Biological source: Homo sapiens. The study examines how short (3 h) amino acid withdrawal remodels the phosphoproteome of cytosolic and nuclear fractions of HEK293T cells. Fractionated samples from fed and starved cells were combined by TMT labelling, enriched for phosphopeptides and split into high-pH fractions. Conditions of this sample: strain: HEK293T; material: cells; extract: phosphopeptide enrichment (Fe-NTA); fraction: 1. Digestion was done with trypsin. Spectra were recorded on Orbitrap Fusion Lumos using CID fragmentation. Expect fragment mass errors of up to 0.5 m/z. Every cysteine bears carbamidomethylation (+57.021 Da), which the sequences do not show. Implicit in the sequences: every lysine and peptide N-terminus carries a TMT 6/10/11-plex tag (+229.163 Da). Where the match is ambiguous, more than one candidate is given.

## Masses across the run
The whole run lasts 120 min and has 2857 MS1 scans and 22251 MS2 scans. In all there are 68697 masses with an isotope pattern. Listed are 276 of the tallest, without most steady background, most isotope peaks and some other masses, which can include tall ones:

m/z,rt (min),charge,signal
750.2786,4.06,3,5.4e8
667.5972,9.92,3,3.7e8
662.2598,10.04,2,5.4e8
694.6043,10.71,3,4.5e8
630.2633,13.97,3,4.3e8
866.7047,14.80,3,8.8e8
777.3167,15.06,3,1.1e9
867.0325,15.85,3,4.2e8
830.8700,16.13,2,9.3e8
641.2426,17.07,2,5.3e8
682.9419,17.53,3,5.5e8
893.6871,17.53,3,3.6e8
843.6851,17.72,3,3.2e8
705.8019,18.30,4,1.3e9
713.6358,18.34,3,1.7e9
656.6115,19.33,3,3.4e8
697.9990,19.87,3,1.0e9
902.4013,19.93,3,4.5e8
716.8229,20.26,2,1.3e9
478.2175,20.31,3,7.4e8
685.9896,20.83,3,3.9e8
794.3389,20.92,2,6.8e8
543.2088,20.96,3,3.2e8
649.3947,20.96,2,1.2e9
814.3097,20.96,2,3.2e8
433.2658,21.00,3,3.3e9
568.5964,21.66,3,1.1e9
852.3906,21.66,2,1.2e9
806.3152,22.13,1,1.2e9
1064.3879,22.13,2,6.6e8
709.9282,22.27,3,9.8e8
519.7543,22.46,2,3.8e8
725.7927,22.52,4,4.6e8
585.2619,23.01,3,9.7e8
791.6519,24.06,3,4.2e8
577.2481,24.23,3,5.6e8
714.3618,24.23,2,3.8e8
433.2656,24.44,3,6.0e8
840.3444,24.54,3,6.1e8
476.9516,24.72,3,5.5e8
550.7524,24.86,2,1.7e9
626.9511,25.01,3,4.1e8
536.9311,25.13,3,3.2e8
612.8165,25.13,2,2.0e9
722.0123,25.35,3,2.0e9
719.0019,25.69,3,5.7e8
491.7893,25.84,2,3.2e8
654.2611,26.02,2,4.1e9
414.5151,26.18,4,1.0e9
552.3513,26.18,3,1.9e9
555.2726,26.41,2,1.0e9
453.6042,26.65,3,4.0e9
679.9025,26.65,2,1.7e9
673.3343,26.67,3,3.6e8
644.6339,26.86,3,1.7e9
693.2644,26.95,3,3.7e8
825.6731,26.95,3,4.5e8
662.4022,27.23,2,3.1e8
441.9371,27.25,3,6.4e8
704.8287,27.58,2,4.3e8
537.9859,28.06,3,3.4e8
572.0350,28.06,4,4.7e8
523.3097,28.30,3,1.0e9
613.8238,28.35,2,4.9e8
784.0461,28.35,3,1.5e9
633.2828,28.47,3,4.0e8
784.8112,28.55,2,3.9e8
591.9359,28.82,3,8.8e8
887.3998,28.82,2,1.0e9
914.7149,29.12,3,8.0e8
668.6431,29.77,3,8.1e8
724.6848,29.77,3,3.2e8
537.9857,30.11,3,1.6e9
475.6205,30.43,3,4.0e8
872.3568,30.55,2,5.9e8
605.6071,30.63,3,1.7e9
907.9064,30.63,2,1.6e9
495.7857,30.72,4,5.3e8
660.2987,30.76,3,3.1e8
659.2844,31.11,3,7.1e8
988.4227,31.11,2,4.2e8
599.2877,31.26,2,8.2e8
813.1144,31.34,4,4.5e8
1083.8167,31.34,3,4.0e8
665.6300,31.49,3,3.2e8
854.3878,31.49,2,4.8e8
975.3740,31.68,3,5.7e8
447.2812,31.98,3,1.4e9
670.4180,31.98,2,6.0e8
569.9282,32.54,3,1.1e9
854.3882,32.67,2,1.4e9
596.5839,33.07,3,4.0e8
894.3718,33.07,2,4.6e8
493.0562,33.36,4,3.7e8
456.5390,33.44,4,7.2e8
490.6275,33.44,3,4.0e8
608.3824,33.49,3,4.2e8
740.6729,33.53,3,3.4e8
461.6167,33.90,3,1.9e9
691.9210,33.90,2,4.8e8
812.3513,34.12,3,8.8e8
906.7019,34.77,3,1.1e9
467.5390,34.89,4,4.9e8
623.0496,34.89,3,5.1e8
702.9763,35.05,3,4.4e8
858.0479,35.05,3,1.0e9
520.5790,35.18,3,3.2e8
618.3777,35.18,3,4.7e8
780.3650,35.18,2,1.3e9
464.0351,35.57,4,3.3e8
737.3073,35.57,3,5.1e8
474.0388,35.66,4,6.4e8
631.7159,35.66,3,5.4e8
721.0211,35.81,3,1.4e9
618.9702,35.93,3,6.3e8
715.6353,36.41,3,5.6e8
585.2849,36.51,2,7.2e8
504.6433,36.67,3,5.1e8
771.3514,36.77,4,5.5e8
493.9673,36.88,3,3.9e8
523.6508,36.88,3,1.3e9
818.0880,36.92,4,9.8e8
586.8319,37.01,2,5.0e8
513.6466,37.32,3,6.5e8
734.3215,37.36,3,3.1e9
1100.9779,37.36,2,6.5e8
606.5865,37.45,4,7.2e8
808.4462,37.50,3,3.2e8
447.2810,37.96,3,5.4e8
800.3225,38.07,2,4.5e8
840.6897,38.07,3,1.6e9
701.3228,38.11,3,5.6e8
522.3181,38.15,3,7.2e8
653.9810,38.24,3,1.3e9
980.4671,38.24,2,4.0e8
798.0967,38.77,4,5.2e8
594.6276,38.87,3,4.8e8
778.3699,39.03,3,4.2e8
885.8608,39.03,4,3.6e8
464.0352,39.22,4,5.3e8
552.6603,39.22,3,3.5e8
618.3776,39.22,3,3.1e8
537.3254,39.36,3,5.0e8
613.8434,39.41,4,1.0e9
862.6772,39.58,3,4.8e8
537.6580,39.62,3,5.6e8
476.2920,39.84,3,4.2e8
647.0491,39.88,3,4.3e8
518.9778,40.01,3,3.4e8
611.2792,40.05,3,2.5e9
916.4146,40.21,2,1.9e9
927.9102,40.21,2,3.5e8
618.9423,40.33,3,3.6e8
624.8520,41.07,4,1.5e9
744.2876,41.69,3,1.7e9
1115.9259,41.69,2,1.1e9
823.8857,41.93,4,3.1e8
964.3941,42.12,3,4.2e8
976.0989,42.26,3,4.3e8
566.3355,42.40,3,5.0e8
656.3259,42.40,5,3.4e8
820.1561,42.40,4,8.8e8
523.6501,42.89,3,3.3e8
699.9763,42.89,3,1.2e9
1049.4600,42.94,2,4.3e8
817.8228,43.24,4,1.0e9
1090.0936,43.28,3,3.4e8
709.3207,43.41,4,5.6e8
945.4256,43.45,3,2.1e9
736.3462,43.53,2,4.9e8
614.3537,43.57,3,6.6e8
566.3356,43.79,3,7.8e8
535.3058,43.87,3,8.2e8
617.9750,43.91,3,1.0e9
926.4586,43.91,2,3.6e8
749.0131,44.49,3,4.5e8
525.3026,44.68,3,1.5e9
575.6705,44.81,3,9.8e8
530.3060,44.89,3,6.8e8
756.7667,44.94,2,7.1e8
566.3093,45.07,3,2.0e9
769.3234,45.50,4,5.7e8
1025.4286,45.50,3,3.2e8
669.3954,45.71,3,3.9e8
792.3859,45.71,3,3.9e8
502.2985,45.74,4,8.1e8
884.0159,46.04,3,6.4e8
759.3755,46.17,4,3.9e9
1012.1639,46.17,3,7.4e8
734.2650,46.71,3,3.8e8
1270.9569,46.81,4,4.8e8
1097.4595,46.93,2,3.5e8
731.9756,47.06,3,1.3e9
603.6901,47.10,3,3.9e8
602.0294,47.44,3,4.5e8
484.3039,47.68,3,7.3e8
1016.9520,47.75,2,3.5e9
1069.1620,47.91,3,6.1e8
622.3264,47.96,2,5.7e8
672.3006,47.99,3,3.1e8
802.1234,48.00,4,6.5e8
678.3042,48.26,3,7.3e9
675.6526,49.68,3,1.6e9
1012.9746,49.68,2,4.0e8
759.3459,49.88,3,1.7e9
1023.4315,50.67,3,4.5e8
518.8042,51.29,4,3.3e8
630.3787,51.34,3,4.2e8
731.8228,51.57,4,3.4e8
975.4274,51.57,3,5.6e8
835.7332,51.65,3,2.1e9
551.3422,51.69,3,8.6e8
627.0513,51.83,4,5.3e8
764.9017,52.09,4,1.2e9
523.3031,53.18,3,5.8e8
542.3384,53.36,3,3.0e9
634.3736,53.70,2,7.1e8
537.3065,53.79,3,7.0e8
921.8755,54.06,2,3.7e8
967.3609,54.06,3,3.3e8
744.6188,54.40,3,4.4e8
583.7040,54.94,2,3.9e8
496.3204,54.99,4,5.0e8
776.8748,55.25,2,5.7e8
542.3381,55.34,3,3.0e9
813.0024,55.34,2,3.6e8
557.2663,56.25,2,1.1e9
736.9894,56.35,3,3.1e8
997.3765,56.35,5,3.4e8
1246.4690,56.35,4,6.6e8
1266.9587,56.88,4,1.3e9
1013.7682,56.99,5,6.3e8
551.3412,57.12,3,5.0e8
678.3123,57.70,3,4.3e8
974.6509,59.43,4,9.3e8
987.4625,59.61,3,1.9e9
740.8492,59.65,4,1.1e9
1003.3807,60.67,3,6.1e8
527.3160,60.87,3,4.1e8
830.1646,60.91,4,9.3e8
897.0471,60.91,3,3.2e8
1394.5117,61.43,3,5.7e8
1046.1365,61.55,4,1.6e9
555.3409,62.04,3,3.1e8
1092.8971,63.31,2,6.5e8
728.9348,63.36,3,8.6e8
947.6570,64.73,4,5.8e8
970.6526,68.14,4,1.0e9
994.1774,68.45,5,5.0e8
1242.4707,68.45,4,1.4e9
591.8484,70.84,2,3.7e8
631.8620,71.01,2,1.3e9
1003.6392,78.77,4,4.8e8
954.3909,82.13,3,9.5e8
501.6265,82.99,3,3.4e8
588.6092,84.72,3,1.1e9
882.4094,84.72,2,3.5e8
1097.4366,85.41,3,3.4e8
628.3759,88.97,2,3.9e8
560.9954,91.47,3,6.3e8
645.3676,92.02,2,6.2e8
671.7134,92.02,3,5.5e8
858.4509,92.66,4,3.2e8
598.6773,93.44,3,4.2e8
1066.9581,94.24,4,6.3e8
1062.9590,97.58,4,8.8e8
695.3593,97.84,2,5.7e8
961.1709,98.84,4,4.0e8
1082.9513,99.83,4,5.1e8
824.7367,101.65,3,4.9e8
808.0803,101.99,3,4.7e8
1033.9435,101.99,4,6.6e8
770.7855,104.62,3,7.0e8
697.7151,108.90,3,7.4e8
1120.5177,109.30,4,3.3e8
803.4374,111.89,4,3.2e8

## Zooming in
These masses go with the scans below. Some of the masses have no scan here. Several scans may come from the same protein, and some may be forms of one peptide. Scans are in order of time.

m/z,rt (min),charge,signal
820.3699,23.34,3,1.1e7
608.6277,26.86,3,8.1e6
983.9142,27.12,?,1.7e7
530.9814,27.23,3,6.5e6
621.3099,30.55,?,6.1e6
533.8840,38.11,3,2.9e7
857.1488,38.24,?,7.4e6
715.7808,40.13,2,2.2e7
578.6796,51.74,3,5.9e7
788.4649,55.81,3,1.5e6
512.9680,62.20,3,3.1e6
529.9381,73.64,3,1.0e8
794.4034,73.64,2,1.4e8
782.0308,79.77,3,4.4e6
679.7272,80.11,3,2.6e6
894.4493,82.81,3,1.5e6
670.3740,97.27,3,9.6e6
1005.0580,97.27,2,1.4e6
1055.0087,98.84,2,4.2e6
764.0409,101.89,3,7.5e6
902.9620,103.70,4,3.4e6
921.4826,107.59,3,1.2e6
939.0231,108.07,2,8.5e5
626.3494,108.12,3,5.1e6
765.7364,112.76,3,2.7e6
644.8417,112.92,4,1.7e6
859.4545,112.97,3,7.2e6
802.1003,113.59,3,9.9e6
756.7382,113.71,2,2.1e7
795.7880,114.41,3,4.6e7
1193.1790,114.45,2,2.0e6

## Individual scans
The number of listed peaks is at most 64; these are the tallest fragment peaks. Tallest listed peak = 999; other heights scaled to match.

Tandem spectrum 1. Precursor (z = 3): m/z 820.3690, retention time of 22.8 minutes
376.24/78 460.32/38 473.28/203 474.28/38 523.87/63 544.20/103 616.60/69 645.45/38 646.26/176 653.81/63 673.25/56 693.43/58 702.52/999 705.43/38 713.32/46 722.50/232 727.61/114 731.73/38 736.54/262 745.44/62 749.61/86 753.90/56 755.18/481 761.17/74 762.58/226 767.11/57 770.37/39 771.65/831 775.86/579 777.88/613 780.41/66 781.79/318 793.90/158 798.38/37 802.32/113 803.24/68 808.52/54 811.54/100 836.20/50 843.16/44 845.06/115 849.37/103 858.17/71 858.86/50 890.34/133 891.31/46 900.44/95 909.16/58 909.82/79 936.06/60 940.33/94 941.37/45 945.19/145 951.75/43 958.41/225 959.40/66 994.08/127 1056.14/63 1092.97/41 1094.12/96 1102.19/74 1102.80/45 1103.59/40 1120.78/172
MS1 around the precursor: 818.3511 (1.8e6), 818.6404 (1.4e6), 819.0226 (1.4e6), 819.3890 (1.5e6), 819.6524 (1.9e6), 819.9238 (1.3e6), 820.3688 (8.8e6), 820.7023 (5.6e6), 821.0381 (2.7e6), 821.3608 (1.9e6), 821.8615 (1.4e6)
Ion assignments:
mz,ion
376.24,y1 +K
473.28,y2 +P
544.20,y3 +A
802.32,y5 +EE
460.32,b2 +TE
646.26,b4 +AD
890.34,b6 +ED
702.52,b11(2+)
994.08,b16(2+)
736.54,y12-H3PO4(2+)
793.90,y13-H3PO4(2+)
780.41,b13-H3PO4(2+)
845.06,b14-H3PO4(2+)
945.19,b16-H3PO4(2+)
958.41,y7-H3PO4 or b15(2+)
474.28,y2 iso1
803.24,y5 iso1
891.31,b6 iso1
Call: TEADEDRGQGDSS(+79.97)EEAPK (fair, 75%) or TEADEDRGQGDS(+79.97)SEEAPK (speculative, 20%)
Same sequence; the site is what is uncertain.
Source protein: Sushi domain-containing protein 5 (SUSD5, O60279)

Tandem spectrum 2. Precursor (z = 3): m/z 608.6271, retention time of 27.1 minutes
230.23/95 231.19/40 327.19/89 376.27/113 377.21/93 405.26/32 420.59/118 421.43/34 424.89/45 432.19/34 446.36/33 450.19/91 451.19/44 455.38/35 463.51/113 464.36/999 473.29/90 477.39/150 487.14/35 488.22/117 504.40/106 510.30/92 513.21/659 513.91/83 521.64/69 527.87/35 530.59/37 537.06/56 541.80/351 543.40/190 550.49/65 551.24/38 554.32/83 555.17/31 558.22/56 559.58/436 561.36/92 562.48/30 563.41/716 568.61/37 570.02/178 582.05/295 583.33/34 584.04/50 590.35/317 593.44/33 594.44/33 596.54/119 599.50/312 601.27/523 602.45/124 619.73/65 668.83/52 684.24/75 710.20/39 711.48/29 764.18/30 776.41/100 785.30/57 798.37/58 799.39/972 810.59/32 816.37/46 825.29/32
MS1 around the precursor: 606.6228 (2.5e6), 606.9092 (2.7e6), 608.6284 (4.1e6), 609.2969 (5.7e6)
Ion assignments:
mz,ion
405.26,y3 +TER
601.27,y5 +PV
513.21,y8(2+) +SRT(+79.97)
668.83,y11(2+) +PVD
488.22,b2 +EE
799.39,b5 +PVD
583.33,y5-H2O
464.36,y8-H3PO4(2+)
563.41,b8-H3PO4(2+)
776.41,b12-H3PO4(2+)
504.40,y4 or y8-H2O(2+)
602.45,y5 iso1
Call: EEPVDSRT(+79.97)PVTER (good, 95%)
Source protein: Methyl-CpG-binding protein 2 (MECP2, P51608)

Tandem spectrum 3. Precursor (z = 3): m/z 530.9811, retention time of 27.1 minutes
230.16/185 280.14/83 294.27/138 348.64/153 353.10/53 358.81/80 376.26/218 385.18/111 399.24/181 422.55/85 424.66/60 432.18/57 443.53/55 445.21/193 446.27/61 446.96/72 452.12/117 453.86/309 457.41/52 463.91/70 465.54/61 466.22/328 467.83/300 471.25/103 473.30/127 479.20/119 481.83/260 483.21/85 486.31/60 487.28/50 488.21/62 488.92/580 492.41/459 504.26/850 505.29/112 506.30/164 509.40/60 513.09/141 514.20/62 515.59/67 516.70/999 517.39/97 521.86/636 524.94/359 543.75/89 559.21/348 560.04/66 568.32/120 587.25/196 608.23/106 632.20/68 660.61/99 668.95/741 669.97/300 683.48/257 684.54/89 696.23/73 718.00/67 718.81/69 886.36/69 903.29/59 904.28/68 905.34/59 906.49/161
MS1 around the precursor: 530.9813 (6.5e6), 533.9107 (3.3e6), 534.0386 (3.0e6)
Ion assignments:
mz,ion
376.26,y1 +K
587.25,b1 +K
294.27,b1(2+)
399.24,b3(2+) +PI
467.83,b4(2+) +H
608.23,b6(2+) +NS(+79.97)
280.14,y3-H3PO4(2+)
906.49,y6-H3PO4
445.21,y2-H3PO4 or y5-H2O(2+)
453.86,y6-H3PO4(2+) or y5(2+)
Call: KPIHNS(+79.97)K (firm, 99%)
Source protein: Serum response factor-binding protein 1 (SRFBP1, Q8NEF9)

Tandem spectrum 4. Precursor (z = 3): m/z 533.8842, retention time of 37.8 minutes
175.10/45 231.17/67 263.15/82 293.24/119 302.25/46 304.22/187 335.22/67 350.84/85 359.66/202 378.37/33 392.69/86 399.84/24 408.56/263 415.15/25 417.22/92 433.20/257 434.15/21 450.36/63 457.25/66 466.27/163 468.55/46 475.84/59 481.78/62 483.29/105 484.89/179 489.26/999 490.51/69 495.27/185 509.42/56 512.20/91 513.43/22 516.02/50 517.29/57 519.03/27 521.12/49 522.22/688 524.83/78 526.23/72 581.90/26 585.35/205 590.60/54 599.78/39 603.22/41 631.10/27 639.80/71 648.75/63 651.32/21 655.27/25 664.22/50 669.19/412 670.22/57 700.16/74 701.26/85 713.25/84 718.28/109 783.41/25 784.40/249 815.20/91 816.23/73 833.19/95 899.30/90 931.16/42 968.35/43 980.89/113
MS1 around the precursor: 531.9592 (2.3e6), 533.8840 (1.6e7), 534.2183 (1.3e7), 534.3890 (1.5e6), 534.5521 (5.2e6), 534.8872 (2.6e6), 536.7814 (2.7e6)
Ion assignments:
mz,ion
175.10,y1 +R
304.22,y2 +E
433.20,y3 +E
701.26,y5 +S(+79.97)T
408.56,y6(2+) +D
931.16,y7 +D
466.27,y7(2+)
522.22,b2 +EY
669.19,b3 +F
784.40,b4 +D
899.30,b5 +D
450.36,b5(2+)
648.75,b8(2+) +S(+79.97)TE
713.25,b9(2+) +E
415.15,y3-H2O
603.22,y5-H3PO4
302.25,y5-H3PO4(2+)
718.28,y6-H3PO4
359.66,y6-H3PO4(2+)
417.22,y7-H3PO4(2+)
651.32,b3-H2O
968.35,b6-H3PO4
484.89,b6-H3PO4(2+)
599.78,b8-H3PO4(2+)
434.15,y3 iso1
670.22,b3 iso1
Call: EYFDDS(+79.97)TEER (fair, 70%) or EYFDDST(+79.97)EER (speculative, 25%)
Same sequence; the site is what is uncertain.
Source protein: Serum response factor-binding protein 1 (SRFBP1, Q8NEF9)

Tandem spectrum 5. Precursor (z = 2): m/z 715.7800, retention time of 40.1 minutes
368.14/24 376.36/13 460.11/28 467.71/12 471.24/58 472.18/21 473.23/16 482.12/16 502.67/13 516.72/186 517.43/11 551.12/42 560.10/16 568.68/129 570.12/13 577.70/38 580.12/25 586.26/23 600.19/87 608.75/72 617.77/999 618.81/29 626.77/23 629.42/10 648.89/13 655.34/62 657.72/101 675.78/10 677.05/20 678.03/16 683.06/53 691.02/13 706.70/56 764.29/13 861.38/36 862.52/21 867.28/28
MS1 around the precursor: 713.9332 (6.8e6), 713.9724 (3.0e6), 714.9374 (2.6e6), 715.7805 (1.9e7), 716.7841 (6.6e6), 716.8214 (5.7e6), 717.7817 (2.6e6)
Ion assignments:
mz,ion
586.26,b3 +SIR
580.12,y5-H3PO4
655.34,b4-H3PO4
516.72,b7-H3PO4(2+)
600.19,b8-H3PO4(2+)
Call: SIRS(+79.97)PS(+79.97)LS(+79.97)D (good, 90%) or S(+79.97)IRSPS(+79.97)LS(+79.97)D (speculative, 5%)
Same sequence; the site is what is uncertain.
Source protein: Transcription initiation factor TFIID subunit 2 (TAF2, Q6P1X5)

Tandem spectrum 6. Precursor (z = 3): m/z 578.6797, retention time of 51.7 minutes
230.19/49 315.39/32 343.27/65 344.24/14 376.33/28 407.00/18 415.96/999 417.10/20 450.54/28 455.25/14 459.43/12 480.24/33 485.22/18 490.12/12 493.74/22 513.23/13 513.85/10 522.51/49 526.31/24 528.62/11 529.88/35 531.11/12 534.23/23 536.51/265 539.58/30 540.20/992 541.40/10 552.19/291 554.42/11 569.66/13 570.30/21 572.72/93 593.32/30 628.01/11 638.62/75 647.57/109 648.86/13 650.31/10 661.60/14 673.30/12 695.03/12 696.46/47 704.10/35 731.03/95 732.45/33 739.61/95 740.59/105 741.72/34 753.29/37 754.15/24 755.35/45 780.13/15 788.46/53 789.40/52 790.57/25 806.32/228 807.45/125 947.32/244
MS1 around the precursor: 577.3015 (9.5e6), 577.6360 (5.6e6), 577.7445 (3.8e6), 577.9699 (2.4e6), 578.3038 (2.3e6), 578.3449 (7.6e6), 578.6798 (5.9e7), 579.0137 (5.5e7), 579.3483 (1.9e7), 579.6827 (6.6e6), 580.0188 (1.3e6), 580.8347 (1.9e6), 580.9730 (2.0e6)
Ion assignments:
mz,ion
376.33,y1 +K
415.96,y3(2+) +PK
696.46,y8(2+)
343.27,b1 +I
480.24,b2 +H
593.32,b3 +L
450.54,y4-H3PO4(2+)
493.74,y5-H3PO4(2+)
522.51,y6-H3PO4(2+)
647.57,y8-H3PO4(2+)
806.32,b6-H3PO4
315.39,a1
572.72,prec-H2O(3+)
807.45,b6-H3PO4 iso1
Call: IHLGSS(+79.97)PKK (fair, 75%) or IHLGS(+79.97)SPKK (speculative, 20%)
Same sequence; the site is what is uncertain.
Source protein: Kinetochore-associated protein DSN1 homolog (DSN1, Q9H410)

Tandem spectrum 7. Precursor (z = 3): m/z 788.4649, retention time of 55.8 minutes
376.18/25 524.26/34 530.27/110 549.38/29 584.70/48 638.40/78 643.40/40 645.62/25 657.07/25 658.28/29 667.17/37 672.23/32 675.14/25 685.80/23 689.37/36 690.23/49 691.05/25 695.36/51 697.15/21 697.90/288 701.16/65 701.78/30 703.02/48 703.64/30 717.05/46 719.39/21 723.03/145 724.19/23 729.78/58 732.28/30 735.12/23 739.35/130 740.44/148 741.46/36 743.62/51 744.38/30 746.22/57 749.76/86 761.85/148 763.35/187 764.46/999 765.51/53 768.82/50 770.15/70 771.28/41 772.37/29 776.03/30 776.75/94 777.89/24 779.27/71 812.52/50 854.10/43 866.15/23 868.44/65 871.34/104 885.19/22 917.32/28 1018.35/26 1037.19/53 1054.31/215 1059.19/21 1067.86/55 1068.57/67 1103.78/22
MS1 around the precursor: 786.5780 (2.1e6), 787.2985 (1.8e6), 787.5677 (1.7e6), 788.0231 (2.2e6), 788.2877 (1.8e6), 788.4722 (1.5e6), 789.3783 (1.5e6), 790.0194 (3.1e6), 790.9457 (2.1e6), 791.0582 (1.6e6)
Ion assignments:
mz,ion
376.18,y1 +K
530.27,y3 +PG
643.40,y4 +L
740.44,y5 +P
697.90,y9(2+)
871.34,b4-H3PO4
763.35,b8-H3PO4(2+)
868.44,b10-H3PO4(2+)
741.46,y5 iso1
Call: TNKS(+79.97)PEAKPLPGK (good, 85%) or T(+79.97)NKSPEAKPLPGK (speculative, 5%)
Same sequence; the site is what is uncertain.
Source protein: 28S rRNA (cytosine(4447)-C(5))-methyltransferase (NOP2, P46087)

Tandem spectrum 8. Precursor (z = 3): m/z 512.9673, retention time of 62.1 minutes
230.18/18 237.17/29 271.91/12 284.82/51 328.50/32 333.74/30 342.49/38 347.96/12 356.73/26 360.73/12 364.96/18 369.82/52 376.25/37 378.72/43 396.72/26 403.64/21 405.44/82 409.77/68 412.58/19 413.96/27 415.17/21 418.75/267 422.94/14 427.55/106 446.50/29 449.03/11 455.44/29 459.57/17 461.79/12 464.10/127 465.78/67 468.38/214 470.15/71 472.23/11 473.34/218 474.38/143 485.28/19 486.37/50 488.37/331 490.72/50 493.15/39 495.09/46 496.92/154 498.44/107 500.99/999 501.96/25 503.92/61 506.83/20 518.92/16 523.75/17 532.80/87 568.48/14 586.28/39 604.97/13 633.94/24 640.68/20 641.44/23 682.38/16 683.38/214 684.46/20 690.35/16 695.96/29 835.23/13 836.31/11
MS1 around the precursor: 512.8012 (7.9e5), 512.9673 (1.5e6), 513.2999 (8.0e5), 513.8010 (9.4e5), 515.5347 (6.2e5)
Ion assignments:
mz,ion
376.25,y1 +K
473.34,y2 +P
586.28,y3 +L
683.38,y4 +P
532.80,b7(2+)
284.82,b3-H3PO4(2+)
378.72,b5-H3PO4(2+)
418.75,b5-H2O(2+)
684.46,y4 iso1
Call: RLS(+79.97)STPLPK (good, 90%)
Source protein: Centriole and centriolar satellite protein OFD1 (OFD1, O75665)

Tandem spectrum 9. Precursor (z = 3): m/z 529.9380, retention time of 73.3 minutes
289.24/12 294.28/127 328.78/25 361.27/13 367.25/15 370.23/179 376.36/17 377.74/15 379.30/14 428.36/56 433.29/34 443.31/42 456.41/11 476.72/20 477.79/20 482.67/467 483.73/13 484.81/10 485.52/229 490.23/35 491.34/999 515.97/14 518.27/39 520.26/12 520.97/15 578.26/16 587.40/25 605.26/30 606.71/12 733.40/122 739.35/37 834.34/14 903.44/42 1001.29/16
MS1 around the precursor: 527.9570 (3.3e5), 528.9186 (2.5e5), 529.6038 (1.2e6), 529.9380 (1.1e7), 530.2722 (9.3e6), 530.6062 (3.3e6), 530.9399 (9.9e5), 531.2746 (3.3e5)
Ion assignments:
mz,ion
433.29,y2 +GK
490.23,y3 +G
294.28,y4(2+) +P
428.36,y6(2+) +TS(+79.97)
733.40,b4
328.78,y5-H3PO4(2+)
443.31,y7-H3PO4(2+)
903.44,b6-H3PO4
Call: MPFQTS(+79.97)PGGK (firm, 99%)
Source protein: Methyl-CpG-binding protein 2 (MECP2, P51608)

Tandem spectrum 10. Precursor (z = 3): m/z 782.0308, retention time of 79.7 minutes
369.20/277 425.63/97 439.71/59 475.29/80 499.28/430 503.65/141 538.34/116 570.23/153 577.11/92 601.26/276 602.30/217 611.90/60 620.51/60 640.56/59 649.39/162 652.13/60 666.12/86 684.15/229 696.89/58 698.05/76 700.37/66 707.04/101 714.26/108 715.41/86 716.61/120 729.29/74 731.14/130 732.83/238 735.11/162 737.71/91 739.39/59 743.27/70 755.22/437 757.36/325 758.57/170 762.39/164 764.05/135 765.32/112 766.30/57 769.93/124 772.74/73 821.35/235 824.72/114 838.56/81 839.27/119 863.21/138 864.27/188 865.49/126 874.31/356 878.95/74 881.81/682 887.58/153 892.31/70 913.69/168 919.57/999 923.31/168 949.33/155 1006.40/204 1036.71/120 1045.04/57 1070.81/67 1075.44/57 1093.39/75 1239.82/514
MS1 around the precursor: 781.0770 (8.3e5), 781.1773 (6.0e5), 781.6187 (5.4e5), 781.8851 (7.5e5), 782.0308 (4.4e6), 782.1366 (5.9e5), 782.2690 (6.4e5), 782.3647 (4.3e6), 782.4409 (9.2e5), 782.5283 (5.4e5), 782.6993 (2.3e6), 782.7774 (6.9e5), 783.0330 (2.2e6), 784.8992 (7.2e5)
Ion assignments:
mz,ion
499.28,y5
570.23,y6 +A
821.35,y9 +GGH
892.31,y10 +A
475.29,y11(2+) +G
503.65,y12(2+) +G
762.39,b14(2+)
611.90,y14-H2O(2+)
1093.39,b10-H3PO4
839.27,b17-H3PO4(2+)
878.95,b17-H2O(2+)
1036.71,b22-H3PO4(2+)
649.39,y15(2+) or b12-H3PO4(2+)
874.31,b18-H3PO4(2+) or y10-H2O
949.33,y11 or b8-H3PO4
1006.40,y12 or b9-H3PO4
Call: GNFGGS(+79.97)FAGSFGGAGGHAPGVAR (good, 90%) or GNFGGSFAGS(+79.97)FGGAGGHAPGVAR (speculative, 10%)
Same sequence; the site is what is uncertain.
Source protein: Heterogeneous nuclear ribonucleoprotein M (HNRNPM, P52272)

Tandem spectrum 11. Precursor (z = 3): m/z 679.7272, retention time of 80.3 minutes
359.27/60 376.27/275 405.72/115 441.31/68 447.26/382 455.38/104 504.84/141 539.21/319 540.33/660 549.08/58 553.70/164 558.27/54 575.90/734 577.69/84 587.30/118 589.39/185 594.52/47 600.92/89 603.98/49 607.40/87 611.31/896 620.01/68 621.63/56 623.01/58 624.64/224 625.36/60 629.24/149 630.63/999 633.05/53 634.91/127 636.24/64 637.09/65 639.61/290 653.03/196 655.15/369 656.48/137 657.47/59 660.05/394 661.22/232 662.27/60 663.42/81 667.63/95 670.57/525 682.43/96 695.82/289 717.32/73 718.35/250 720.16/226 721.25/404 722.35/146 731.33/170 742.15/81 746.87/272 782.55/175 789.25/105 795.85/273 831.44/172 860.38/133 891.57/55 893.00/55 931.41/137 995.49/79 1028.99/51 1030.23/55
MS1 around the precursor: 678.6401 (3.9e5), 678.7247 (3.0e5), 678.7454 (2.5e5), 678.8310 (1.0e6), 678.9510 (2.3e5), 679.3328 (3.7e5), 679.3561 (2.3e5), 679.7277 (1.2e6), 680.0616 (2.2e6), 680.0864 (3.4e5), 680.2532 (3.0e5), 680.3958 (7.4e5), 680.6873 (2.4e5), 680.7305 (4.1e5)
Ion assignments:
mz,ion
376.27,y1 +K
447.26,y2 +A
718.35,y5 +AAE
789.25,y6 +A
860.38,y7 +A
931.41,y8 +A
587.30,b1 +K
553.70,b6(2+)
589.39,b7(2+) +A
660.05,b9(2+) +AA
695.82,b10(2+) +A
731.33,b11(2+) +A
795.85,b12(2+) +E
831.44,b13(2+) +A
359.27,y1-NH3
558.27,y3-H2O
629.24,y4-H2O
405.72,b4-H3PO4(2+)
540.33,b7-H3PO4(2+)
575.90,b8-H3PO4(2+)
611.31,b9-H3PO4(2+)
682.43,b11-H3PO4(2+)
746.87,b12-H3PO4(2+)
782.55,b13-H3PO4(2+)
656.48,a2
Call: KPGS(+79.97)VVAAAAAEAK (firm, 99%)
Source protein: Methyl-CpG-binding protein 2 (MECP2, P51608)

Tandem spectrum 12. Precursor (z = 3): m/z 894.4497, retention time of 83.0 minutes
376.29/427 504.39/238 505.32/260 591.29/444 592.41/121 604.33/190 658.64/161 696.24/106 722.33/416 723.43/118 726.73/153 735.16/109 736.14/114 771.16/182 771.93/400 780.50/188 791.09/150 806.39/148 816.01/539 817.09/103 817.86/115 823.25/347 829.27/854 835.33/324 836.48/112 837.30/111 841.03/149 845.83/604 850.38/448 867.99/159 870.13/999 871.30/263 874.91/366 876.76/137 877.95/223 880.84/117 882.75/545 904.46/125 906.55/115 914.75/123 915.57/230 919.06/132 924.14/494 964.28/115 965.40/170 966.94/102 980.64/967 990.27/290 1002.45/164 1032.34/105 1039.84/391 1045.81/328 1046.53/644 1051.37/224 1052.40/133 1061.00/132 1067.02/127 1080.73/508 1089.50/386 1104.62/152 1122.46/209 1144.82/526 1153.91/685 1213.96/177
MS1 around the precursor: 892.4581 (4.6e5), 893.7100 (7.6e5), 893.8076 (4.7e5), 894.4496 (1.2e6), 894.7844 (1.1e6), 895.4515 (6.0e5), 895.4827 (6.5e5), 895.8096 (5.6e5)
Ion assignments:
mz,ion
376.29,y1 +K
504.39,y2 +Q
591.29,y3 +S
722.33,y4 +M
835.33,y5 +L
964.28,y6 +E
1051.37,y7 +S
1122.46,y8 +A
1002.45,y16(2+)
965.40,b8
780.50,b13(2+)
816.01,b14(2+) +A
924.14,b16(2+) +SE
980.64,b17(2+) +L
1045.81,b18(2+) +M
1089.50,b19(2+) +S
1153.91,b20(2+) +Q
874.91,b16-H3PO4(2+)
1104.62,b20-H3PO4(2+) or y8-H2O
592.41,y3 iso1
723.43,y4 iso1
836.48,y5 iso1
1052.40,y7 iso1
Call: HSPAGSQALQTT(+79.97)AASELMSQK (tentative, 50%) or HSPAGSQALQT(+79.97)TAASELMSQK (tentative, 45%)
Same sequence; the site is what is uncertain.
Source protein: NF-X1-type zinc finger protein NFXL1 (NFXL1, Q6ZNB6)

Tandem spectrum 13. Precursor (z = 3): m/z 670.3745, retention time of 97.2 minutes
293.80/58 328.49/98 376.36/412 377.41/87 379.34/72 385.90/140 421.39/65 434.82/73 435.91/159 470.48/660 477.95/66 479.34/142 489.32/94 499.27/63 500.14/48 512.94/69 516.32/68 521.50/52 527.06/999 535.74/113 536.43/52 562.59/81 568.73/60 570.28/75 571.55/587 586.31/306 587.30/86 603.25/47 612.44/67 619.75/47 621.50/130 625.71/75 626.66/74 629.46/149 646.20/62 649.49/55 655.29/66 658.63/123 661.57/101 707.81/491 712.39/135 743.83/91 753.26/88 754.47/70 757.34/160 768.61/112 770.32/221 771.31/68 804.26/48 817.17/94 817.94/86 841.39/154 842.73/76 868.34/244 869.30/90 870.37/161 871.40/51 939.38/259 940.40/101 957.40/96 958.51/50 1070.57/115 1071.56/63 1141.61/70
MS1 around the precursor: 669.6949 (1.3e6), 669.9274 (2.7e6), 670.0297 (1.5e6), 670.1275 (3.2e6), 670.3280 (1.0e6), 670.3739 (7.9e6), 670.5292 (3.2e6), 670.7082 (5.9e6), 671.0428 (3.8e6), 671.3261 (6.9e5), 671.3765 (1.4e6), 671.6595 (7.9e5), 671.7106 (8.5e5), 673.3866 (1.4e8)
Ion assignments:
mz,ion
376.36,y1 +K
489.32,y2 +L
586.31,y3 +P
293.80,y3(2+)
753.26,y4 +S(+79.97)
868.34,y5 +D
434.82,y5(2+)
939.38,y6 +A
570.28,y8(2+) +SL
516.32,b3 +AQS
757.34,b5 +LQ
870.37,b6 +L
435.91,b6(2+)
957.40,b7 +S
479.34,b7(2+)
1070.57,b8 +L
535.74,b8(2+)
1141.61,b9 +A
571.55,b9(2+)
712.39,b11(2+) +DS(+79.97)
655.29,y4-H3PO4
770.32,y5-H3PO4
841.39,y6-H3PO4
421.39,y6-H3PO4(2+)
477.95,y7-H3PO4(2+)
499.27,b3-NH3
619.75,b10-H2O(2+)
768.61,b13-H3PO4(2+)
470.48,b7-H2O(2+) or y6(2+)
527.06,y7(2+) or b8-H2O(2+)
377.41,y1 iso1
587.30,y3 iso1
771.31,y5-H3PO4 iso1
869.30,y5 iso1
871.40,b6 iso1
940.40,y6 iso1
958.51,b7 iso1
1071.56,b8 iso1
Call: AQSLQLSLADS(+79.97)PLK (firm, 99%)
Source protein: Coiled-coil domain-containing protein 71 (CCDC71, Q8IV32)

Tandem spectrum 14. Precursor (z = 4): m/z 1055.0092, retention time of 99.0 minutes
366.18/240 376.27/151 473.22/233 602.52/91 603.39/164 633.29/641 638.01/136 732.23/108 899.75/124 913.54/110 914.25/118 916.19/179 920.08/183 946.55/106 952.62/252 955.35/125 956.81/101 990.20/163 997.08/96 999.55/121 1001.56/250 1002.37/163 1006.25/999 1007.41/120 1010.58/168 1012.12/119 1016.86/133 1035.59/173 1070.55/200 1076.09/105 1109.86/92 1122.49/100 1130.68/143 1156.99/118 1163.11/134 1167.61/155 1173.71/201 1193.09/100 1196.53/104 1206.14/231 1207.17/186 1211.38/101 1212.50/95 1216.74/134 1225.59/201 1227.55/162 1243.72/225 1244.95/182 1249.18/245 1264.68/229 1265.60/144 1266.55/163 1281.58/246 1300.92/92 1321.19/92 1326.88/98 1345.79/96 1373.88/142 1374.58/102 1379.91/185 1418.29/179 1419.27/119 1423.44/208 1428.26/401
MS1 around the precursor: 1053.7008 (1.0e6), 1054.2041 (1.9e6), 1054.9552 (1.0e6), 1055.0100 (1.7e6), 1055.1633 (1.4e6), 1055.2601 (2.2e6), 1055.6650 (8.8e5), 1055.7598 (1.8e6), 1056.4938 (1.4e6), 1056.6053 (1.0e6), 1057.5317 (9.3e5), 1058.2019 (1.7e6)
Ion assignments:
mz,ion
376.27,y1 +K
473.22,y2 +P
1070.55,y7
1167.61,y8 +P
1264.68,y9 +P
633.29,y9(2+)
999.55,y15(2+)
1374.58,y21(2+)
955.35,b7
603.39,b9(2+) +IH
1109.86,b17(2+)
638.01,b10-H3PO4(2+)
997.08,b16-H3PO4(2+)
1265.60,y9 iso1
Call: EAPSPLMIHS(+79.97)PQMSQFQSLTHQS(+79.97)PPQQNVQPK selected as M+1 (speculative, 35%) or EAPS(+79.97)PLMIHSPQMSQFQSLTHQS(+79.97)PPQQNVQPK selected as M+1 (speculative, 20%) or EAPSPLMIHS(+79.97)PQMSQFQS(+79.97)LTHQSPPQQNVQPK selected as M+1 (speculative, 10%) or EAPSPLMIHSPQMS(+79.97)QFQSLTHQS(+79.97)PPQQNVQPK selected as M+1 (speculative, 10%) or other (speculative, 25%)
Same sequence; the site is what is uncertain.
Source protein: Bromodomain-containing protein 4 (BRD4, O60885), if the peptide is right

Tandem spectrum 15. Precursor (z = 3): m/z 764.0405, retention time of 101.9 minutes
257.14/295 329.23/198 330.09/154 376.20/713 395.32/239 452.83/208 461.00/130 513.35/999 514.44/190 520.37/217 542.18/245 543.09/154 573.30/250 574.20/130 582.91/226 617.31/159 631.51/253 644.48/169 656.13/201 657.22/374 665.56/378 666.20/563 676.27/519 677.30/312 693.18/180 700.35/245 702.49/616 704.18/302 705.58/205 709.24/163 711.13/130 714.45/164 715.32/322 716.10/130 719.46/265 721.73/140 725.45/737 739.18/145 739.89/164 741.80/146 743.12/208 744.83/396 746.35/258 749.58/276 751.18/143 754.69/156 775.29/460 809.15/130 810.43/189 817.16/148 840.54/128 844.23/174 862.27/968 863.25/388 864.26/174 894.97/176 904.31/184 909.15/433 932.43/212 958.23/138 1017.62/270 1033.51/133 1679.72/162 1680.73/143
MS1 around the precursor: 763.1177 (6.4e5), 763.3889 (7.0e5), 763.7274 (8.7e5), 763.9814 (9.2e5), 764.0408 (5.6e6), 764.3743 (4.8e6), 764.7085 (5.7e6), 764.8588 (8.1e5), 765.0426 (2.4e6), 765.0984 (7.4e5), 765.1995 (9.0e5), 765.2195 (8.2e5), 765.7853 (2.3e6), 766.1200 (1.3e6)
Ion assignments:
mz,ion
376.20,y1 +K
513.35,y2 +H
257.14,y2(2+)
676.27,y3 +Y
395.32,y4(2+) +L
904.31,y5 +D
452.83,y5(2+)
1033.51,y6 +E
582.91,y7(2+) +M
666.20,y8(2+) +S(+79.97)
715.32,y9(2+) +P
329.23,b1 +V
573.30,b3 +ML
704.18,b4 +M
775.29,b5 +A
862.27,b6 +S
751.18,b11(2+)
958.23,b14(2+) +LYH
617.31,y8-H3PO4(2+)
657.22,y8-H2O(2+)
709.24,y10-H3PO4(2+)
744.83,y11-H3PO4(2+)
810.43,y12-H3PO4(2+)
932.43,y14-H3PO4(2+)
702.49,b11-H3PO4(2+)
1679.72,b13-H3PO4
840.54,b13-H3PO4(2+)
909.15,b14-H3PO4(2+)
514.44,y2 iso1
863.25,b6 iso1
1680.73,b13-H3PO4 iso1
Call: VMLMASPS(+79.97)MEDLYHK (good, 95%)
Source protein: Cell division cycle and apoptosis regulator protein 1 (CCAR1, Q8IX12)

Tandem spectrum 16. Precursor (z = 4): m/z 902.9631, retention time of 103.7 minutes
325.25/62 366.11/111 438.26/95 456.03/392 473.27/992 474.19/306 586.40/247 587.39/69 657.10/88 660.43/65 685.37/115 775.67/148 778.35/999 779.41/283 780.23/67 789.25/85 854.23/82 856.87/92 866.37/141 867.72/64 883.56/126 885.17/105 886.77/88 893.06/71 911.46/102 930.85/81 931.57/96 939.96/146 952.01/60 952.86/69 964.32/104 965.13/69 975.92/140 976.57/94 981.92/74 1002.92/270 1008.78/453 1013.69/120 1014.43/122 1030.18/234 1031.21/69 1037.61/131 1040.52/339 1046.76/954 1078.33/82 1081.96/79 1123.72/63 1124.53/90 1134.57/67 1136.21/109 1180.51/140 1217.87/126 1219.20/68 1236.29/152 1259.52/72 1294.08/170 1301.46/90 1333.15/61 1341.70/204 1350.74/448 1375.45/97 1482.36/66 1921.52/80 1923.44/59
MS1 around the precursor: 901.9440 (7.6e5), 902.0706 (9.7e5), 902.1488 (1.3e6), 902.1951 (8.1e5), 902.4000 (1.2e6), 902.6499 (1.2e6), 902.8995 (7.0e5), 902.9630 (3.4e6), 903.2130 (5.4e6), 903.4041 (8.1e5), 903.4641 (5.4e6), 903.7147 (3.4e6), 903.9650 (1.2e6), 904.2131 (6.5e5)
Ion assignments:
mz,ion
473.27,y2 +PK
586.40,y3 +I
685.37,y4 +V
456.03,y6(2+) +PQ
775.67,y12(2+)
952.01,y15(2+) +TAT(+79.97)
778.35,b5
438.26,b6(2+) +P
660.43,b10(2+)
854.23,b14(2+)
939.96,b16(2+) +TA
1236.29,b21(2+)
1294.08,b22(2+) +D
930.85,b16-H2O(2+)
981.92,b17-H3PO4(2+)
1030.18,b18-H3PO4(2+)
1301.46,b23-H3PO4(2+) or b10-H2O
474.19,y2 iso1
587.39,y3 iso1
779.41,b5 iso1
Call: FSNSIPQSQTGNSETAT(+79.97)PTNVDLPQVIPK (tentative, 60%) or FSNSIPQSQTGNSET(+79.97)ATPTNVDLPQVIPK (speculative, 10%) or FSNSIPQSQTGNS(+79.97)ETATPTNVDLPQVIPK (speculative, 10%) or other (speculative, 20%)
Same sequence; the site is what is uncertain.
Source protein: 28S rRNA (cytosine(4447)-C(5))-methyltransferase (NOP2, P46087), if the peptide is right

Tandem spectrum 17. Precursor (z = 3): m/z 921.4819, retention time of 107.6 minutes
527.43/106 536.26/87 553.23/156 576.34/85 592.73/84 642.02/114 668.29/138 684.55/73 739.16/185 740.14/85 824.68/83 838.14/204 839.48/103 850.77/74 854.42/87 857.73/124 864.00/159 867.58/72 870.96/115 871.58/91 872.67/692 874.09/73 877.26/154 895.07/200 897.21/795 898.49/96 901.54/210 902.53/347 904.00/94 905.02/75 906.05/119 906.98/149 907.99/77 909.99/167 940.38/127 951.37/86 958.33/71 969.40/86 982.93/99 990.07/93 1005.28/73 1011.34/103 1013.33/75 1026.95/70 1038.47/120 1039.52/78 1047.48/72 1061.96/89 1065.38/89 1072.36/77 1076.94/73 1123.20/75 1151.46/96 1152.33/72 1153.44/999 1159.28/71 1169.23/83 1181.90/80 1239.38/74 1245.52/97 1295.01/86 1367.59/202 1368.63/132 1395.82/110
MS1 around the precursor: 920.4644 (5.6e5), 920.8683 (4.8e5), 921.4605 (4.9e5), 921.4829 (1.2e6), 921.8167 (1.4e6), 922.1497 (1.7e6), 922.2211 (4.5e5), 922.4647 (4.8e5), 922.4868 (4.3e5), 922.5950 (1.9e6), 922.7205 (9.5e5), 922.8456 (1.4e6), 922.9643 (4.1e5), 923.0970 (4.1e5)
Ion assignments:
mz,ion
553.23,y4
668.29,y5 +D
739.16,y6 +A
1038.47,y9 +SLV
1367.59,y13
684.55,y13(2+)
969.40,b7
958.33,b8-H3PO4
1151.46,b9-H2O
1245.52,b23-H3PO4(2+)
536.26,y4-NH3 or b9-H3PO4(2+)
897.21,y17(2+) or b16-H2O(2+)
951.37,y8 or b7-H2O
740.14,y6 iso1
1039.52,y9 iso1
1152.33,b9-H2O iso1
1368.63,y13 iso1
Call: SISVEGS(+79.97)SLLIGASNSLVADHLQR (speculative, 35%) or SIS(+79.97)VEGSSLLIGASNSLVADHLQR (speculative, 35%) or S(+79.97)ISVEGSSLLIGASNSLVADHLQR (speculative, 25%)
Same sequence; the site is what is uncertain.
Source protein: Centriole and centriolar satellite protein OFD1 (OFD1, O75665)

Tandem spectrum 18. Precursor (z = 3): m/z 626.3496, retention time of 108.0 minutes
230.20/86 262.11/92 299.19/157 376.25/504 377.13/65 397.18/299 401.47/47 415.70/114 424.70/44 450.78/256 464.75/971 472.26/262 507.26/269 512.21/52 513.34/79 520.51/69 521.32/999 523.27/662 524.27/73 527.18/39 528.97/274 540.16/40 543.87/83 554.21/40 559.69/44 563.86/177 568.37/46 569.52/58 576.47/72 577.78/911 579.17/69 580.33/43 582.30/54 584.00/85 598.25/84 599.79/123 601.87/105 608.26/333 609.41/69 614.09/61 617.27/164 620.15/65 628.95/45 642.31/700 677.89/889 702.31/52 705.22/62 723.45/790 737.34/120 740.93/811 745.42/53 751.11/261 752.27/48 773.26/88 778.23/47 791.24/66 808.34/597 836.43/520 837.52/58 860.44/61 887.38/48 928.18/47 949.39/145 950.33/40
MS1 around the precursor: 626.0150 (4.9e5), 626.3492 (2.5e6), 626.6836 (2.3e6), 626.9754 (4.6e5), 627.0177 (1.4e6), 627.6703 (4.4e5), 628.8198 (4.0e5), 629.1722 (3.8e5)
Ion assignments:
mz,ion
376.25,y1 +K
523.27,y2 +F
262.11,y2(2+)
723.45,y4 +EA
836.43,y5 +L
949.39,y6 +L
543.87,y7(2+) +H
740.93,y11(2+)
397.18,b1 +S(+79.97)
791.24,b5
464.75,b6(2+) +H
521.32,b7(2+) +L
577.78,b8(2+) +L
642.31,b9(2+) +E
677.89,b10(2+) +A
773.26,b5-H2O
415.70,b6-H3PO4(2+)
472.26,b7-H3PO4(2+)
528.97,b8-H3PO4(2+)
628.95,b10-H3PO4(2+)
702.31,b11-H3PO4(2+)
377.13,y1 iso1
524.27,y2 iso1
837.52,y5 iso1
950.33,y6 iso1
Call: S(+79.97)PPSLHLLEAFK (firm, 99%)
Source protein: Centriole and centriolar satellite protein OFD1 (OFD1, O75665)

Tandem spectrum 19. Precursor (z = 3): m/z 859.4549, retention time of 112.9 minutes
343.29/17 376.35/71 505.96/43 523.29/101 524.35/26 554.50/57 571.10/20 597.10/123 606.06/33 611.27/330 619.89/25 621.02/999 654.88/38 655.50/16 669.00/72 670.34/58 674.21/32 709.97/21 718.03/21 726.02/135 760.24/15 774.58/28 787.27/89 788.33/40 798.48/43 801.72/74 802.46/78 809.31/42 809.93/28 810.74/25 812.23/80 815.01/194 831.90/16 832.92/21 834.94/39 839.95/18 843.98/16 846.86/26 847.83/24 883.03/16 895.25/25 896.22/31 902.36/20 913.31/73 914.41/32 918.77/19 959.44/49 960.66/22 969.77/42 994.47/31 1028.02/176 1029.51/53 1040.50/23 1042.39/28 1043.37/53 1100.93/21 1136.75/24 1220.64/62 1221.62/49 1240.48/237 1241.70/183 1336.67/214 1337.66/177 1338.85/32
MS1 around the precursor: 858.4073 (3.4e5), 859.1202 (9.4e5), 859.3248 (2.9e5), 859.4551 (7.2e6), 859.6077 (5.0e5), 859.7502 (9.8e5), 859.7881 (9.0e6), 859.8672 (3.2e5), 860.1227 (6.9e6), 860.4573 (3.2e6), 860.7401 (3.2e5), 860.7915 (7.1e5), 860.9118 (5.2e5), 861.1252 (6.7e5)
Ion assignments:
mz,ion
376.35,y1 +K
523.29,y2 +F
670.34,y3 +F
798.48,y4 +Q
913.31,y5 +D
1042.39,y6 +E
1240.48,y8 +PT
621.02,y8(2+)
726.02,y10(2+) +PI
809.31,y11(2+) +S(+79.97)
674.21,b4
787.27,b5 +L
959.44,b7 +AT
1336.67,b10 +S(+79.97)PI
1100.93,b17(2+)
619.89,b10-H3PO4(2+)
524.35,y2 iso1
788.33,b5 iso1
914.41,y5 iso1
1337.66,b10 iso1
Call: LPAYLATS(+79.97)PIPTEDQFFK (firm, 99%)
Source protein: Phosphatidate phosphatase LPIN2 (LPIN2, Q92539)

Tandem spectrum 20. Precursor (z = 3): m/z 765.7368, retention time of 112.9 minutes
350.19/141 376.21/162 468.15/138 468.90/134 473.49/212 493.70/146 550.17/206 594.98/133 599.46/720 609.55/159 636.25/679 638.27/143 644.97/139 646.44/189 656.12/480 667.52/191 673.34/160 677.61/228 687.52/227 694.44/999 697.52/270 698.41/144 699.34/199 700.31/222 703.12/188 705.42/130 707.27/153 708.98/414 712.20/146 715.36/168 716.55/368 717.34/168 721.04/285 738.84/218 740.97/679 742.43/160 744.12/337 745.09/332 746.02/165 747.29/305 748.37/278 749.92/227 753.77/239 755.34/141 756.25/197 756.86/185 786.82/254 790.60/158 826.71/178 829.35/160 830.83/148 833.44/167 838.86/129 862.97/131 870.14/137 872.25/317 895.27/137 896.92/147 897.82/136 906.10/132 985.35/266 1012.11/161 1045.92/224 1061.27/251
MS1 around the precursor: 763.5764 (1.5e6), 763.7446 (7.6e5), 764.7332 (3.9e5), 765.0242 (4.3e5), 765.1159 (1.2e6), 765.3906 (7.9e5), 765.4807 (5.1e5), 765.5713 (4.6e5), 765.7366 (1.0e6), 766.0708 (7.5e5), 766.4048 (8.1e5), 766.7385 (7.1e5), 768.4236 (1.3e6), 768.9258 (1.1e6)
Ion assignments:
mz,ion
872.25,y7
985.35,y8 +I
599.46,b8(2+)
656.12,b9(2+) +L
712.20,b10(2+) +I
833.44,b12(2+) +QN
906.10,b14-H3PO4(2+)
1012.11,b16-H3PO4(2+)
550.17,b8-H3PO4(2+) or y9(2+)
744.12,y6 or b4
Call: LSFS(+79.97)PENILIQNQDIVR (fair, 80%) or LS(+79.97)FSPENILIQNQDIVR (speculative, 10%)
Same sequence; the site is what is uncertain.
Source protein: Little elongation complex subunit 1 (ICE1, Q9Y2F5)

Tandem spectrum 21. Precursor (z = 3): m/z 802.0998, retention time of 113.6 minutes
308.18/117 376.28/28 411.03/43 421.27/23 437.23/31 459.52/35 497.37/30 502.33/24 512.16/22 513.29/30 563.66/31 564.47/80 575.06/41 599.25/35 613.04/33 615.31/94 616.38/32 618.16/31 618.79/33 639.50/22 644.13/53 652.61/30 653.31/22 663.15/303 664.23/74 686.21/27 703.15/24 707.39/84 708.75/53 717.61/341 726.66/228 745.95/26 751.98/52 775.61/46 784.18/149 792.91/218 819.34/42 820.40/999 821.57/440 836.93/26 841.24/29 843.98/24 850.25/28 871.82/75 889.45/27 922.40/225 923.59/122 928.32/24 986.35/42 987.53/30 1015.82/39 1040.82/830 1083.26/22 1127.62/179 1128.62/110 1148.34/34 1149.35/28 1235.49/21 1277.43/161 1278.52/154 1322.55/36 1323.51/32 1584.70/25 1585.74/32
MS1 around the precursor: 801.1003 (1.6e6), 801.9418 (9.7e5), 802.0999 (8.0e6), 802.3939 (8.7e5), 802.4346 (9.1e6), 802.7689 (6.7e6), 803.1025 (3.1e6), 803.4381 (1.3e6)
Ion assignments:
mz,ion
663.15,y6
986.35,y9 +PPE
1083.26,y10 +P
1277.43,y12 +PP
1584.70,y15 +PPL
792.91,y15(2+)
497.37,b3 +APV
707.39,b5 +PL
820.40,b6 +L
1127.62,b9 +PPL
564.47,b9(2+)
613.04,b10(2+) +P
664.23,y6 iso1
821.57,b6 iso1
987.53,y9 iso1
1128.62,b9 iso1
1278.52,y12 iso1
Call: APVPLLPPLPPPPPEPESSED (good, 90%)
Source protein: Methyl-CpG-binding protein 2 (MECP2, P51608)

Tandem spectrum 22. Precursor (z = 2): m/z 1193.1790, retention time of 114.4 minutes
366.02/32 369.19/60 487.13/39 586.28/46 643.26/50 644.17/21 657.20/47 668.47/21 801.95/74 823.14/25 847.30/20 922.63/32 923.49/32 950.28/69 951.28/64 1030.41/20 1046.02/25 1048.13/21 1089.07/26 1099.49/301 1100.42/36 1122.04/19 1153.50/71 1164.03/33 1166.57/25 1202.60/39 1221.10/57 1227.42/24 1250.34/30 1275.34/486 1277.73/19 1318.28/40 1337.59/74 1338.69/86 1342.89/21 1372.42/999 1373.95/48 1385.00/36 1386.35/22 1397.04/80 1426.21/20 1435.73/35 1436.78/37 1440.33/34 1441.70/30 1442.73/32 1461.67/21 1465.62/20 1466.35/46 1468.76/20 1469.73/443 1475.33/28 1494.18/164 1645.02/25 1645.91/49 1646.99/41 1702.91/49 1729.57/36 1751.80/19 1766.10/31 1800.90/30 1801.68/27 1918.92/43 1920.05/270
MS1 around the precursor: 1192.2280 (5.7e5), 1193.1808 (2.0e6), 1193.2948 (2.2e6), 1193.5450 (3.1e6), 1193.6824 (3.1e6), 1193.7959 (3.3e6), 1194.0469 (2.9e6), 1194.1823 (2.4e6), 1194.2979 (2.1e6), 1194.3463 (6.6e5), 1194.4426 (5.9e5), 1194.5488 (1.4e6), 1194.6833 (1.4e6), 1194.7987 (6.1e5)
Ion assignments:
mz,ion
369.19,y3 +PPR
847.30,y7
1338.69,y12
1435.73,y13 +P
1645.91,y15 +PL
487.13,b2 +QE
586.28,b3 +V
643.26,b4 +G
1441.70,b12
1645.02,y16-H3PO4
922.63,a7
644.17,b4 iso1
1436.78,y13 iso1
1442.73,b12 iso1
1646.99,y15 iso1
Call: QEVGPPLPPLLAPLIAT(+79.97)PPR (good, 90%)
Source protein: Little elongation complex subunit 1 (ICE1, Q9Y2F5)

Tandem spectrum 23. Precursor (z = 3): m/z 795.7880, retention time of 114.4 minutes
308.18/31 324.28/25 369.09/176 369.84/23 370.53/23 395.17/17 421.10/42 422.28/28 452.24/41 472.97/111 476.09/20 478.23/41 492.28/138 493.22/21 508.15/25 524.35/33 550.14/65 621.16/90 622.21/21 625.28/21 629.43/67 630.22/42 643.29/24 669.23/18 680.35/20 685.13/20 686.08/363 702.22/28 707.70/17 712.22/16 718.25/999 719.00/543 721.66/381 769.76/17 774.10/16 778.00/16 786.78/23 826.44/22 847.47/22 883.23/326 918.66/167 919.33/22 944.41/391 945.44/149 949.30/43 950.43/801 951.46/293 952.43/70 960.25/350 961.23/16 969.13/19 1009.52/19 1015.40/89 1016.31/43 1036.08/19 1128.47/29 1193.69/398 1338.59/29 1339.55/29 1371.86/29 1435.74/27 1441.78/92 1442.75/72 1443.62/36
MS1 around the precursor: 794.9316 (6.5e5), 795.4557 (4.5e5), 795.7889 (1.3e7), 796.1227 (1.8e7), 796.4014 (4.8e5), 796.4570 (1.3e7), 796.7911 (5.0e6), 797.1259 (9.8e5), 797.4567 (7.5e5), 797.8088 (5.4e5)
The same neutral mass as scan 22, at another charge and at about the same time. The peaks in common include that scan's b4, b12, y3, y7, y12 and y13.
Ion assignments:
mz,ion
369.09,y3 +PPR
550.14,y4 +T(+79.97)
621.16,y5 +A
847.47,y7 +LI
944.41,y8 +P
472.97,y8(2+)
1015.40,y9 +A
508.15,y9(2+)
1128.47,y10 +L
1338.59,y12 +PL
1435.74,y13 +P
718.25,y13(2+)
643.29,b4
950.43,b7 +PPL
629.43,b10(2+) +PPL
686.08,b11(2+) +L
1441.78,b12 +A
721.66,b12(2+)
826.44,b14(2+) +PL
883.23,b15(2+) +I
918.66,b16(2+) +A
452.24,y4-H3PO4
625.28,b4-H2O
960.25,b17-H3PO4(2+)
622.21,y5 iso1
945.44,y8 iso1
951.46,b7 iso1
1016.31,y9 iso1
1339.55,y12 iso1
1442.75,b12 iso1
Call: QEVGPPLPPLLAPLIAT(+79.97)PPR (firm, 99%)
Source protein: Little elongation complex subunit 1 (ICE1, Q9Y2F5)

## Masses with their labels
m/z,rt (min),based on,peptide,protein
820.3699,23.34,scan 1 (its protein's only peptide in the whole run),TEADEDRGQGDSS(+79.97)EEAPK (site uncertain),SUSD5 (rests on one peptide)
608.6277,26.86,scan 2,EEPVDSRT(+79.97)PVTER,MECP2
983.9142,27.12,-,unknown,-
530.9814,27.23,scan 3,KPIHNS(+79.97)K,SRFBP1
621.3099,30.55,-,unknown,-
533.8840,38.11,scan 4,EYFDDS(+79.97)TEER (site uncertain),SRFBP1
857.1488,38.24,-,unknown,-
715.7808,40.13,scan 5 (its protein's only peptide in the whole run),SIRS(+79.97)PS(+79.97)LS(+79.97)D (site uncertain),TAF2 (rests on one peptide)
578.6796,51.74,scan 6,IHLGSS(+79.97)PKK (site uncertain),DSN1
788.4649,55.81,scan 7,TNKS(+79.97)PEAKPLPGK (site uncertain),NOP2
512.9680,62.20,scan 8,RLS(+79.97)STPLPK,OFD1
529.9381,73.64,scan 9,MPFQTS(+79.97)PGGK,MECP2
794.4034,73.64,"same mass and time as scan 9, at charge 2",MPFQTS(+79.97)PGGK,MECP2
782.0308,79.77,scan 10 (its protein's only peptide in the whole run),GNFGGS(+79.97)FAGSFGGAGGHAPGVAR (site uncertain),HNRNPM (rests on one peptide)
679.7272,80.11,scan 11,KPGS(+79.97)VVAAAAAEAK,MECP2
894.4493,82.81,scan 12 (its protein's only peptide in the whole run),HSPAGSQALQTT(+79.97)AASELMSQK (site uncertain),NFXL1 (rests on one peptide)
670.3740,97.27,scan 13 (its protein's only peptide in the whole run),AQSLQLSLADS(+79.97)PLK,CCDC71 (rests on one peptide)
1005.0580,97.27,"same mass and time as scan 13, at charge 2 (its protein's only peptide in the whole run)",AQSLQLSLADS(+79.97)PLK,CCDC71 (rests on one peptide)
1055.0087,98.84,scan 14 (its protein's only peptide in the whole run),EAPSPLMIHS(+79.97)PQMSQFQSLTHQS(+79.97)PPQQNVQPK selected as M+1 (only a guess),"BRD4, if the peptide is right (rests on one peptide)"
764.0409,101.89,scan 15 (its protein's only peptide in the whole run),VMLMASPS(+79.97)MEDLYHK,CCAR1 (rests on one peptide)
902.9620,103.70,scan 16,FSNSIPQSQTGNSETAT(+79.97)PTNVDLPQVIPK (uncertain),"NOP2, if the peptide is right"
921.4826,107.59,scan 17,SISVEGS(+79.97)SLLIGASNSLVADHLQR (site uncertain),OFD1
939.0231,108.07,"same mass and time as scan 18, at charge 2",S(+79.97)PPSLHLLEAFK,OFD1
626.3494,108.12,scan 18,S(+79.97)PPSLHLLEAFK,OFD1
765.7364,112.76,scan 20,LSFS(+79.97)PENILIQNQDIVR (site uncertain),ICE1
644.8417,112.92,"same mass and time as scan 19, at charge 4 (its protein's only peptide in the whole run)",LPAYLATS(+79.97)PIPTEDQFFK,LPIN2 (rests on one peptide)
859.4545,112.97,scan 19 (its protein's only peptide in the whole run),LPAYLATS(+79.97)PIPTEDQFFK,LPIN2 (rests on one peptide)
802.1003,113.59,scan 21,APVPLLPPLPPPPPEPESSED,MECP2
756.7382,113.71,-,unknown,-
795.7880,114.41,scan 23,QEVGPPLPPLLAPLIAT(+79.97)PPR,ICE1
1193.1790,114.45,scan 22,QEVGPPLPPLLAPLIAT(+79.97)PPR,ICE1

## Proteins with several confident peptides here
- Scans 2, 9, 11 and 21: 4 peptides of Methyl-CpG-binding protein 2 (MECP2, P51608). These scans cover residues 224-233, 271-284, 378-398 and 472-484 of its 486 residues.
- Scans 3 and 4: 2 peptides of Serum response factor-binding protein 1 (SRFBP1, Q8NEF9). These scans cover residues 179-185 and 259-268 of its 429 residues.
- Scans 8, 17 and 18: 3 peptides of Centriole and centriolar satellite protein OFD1 (OFD1, O75665). These scans cover residues 61-84, 669-680 and 733-741 of its 1012 residues.
- Scans 20, 22 and 23: 2 peptides of Little elongation complex subunit 1 (ICE1, Q9Y2F5). These scans cover residues 957-973 and 1626-1645 of its 2266 residues.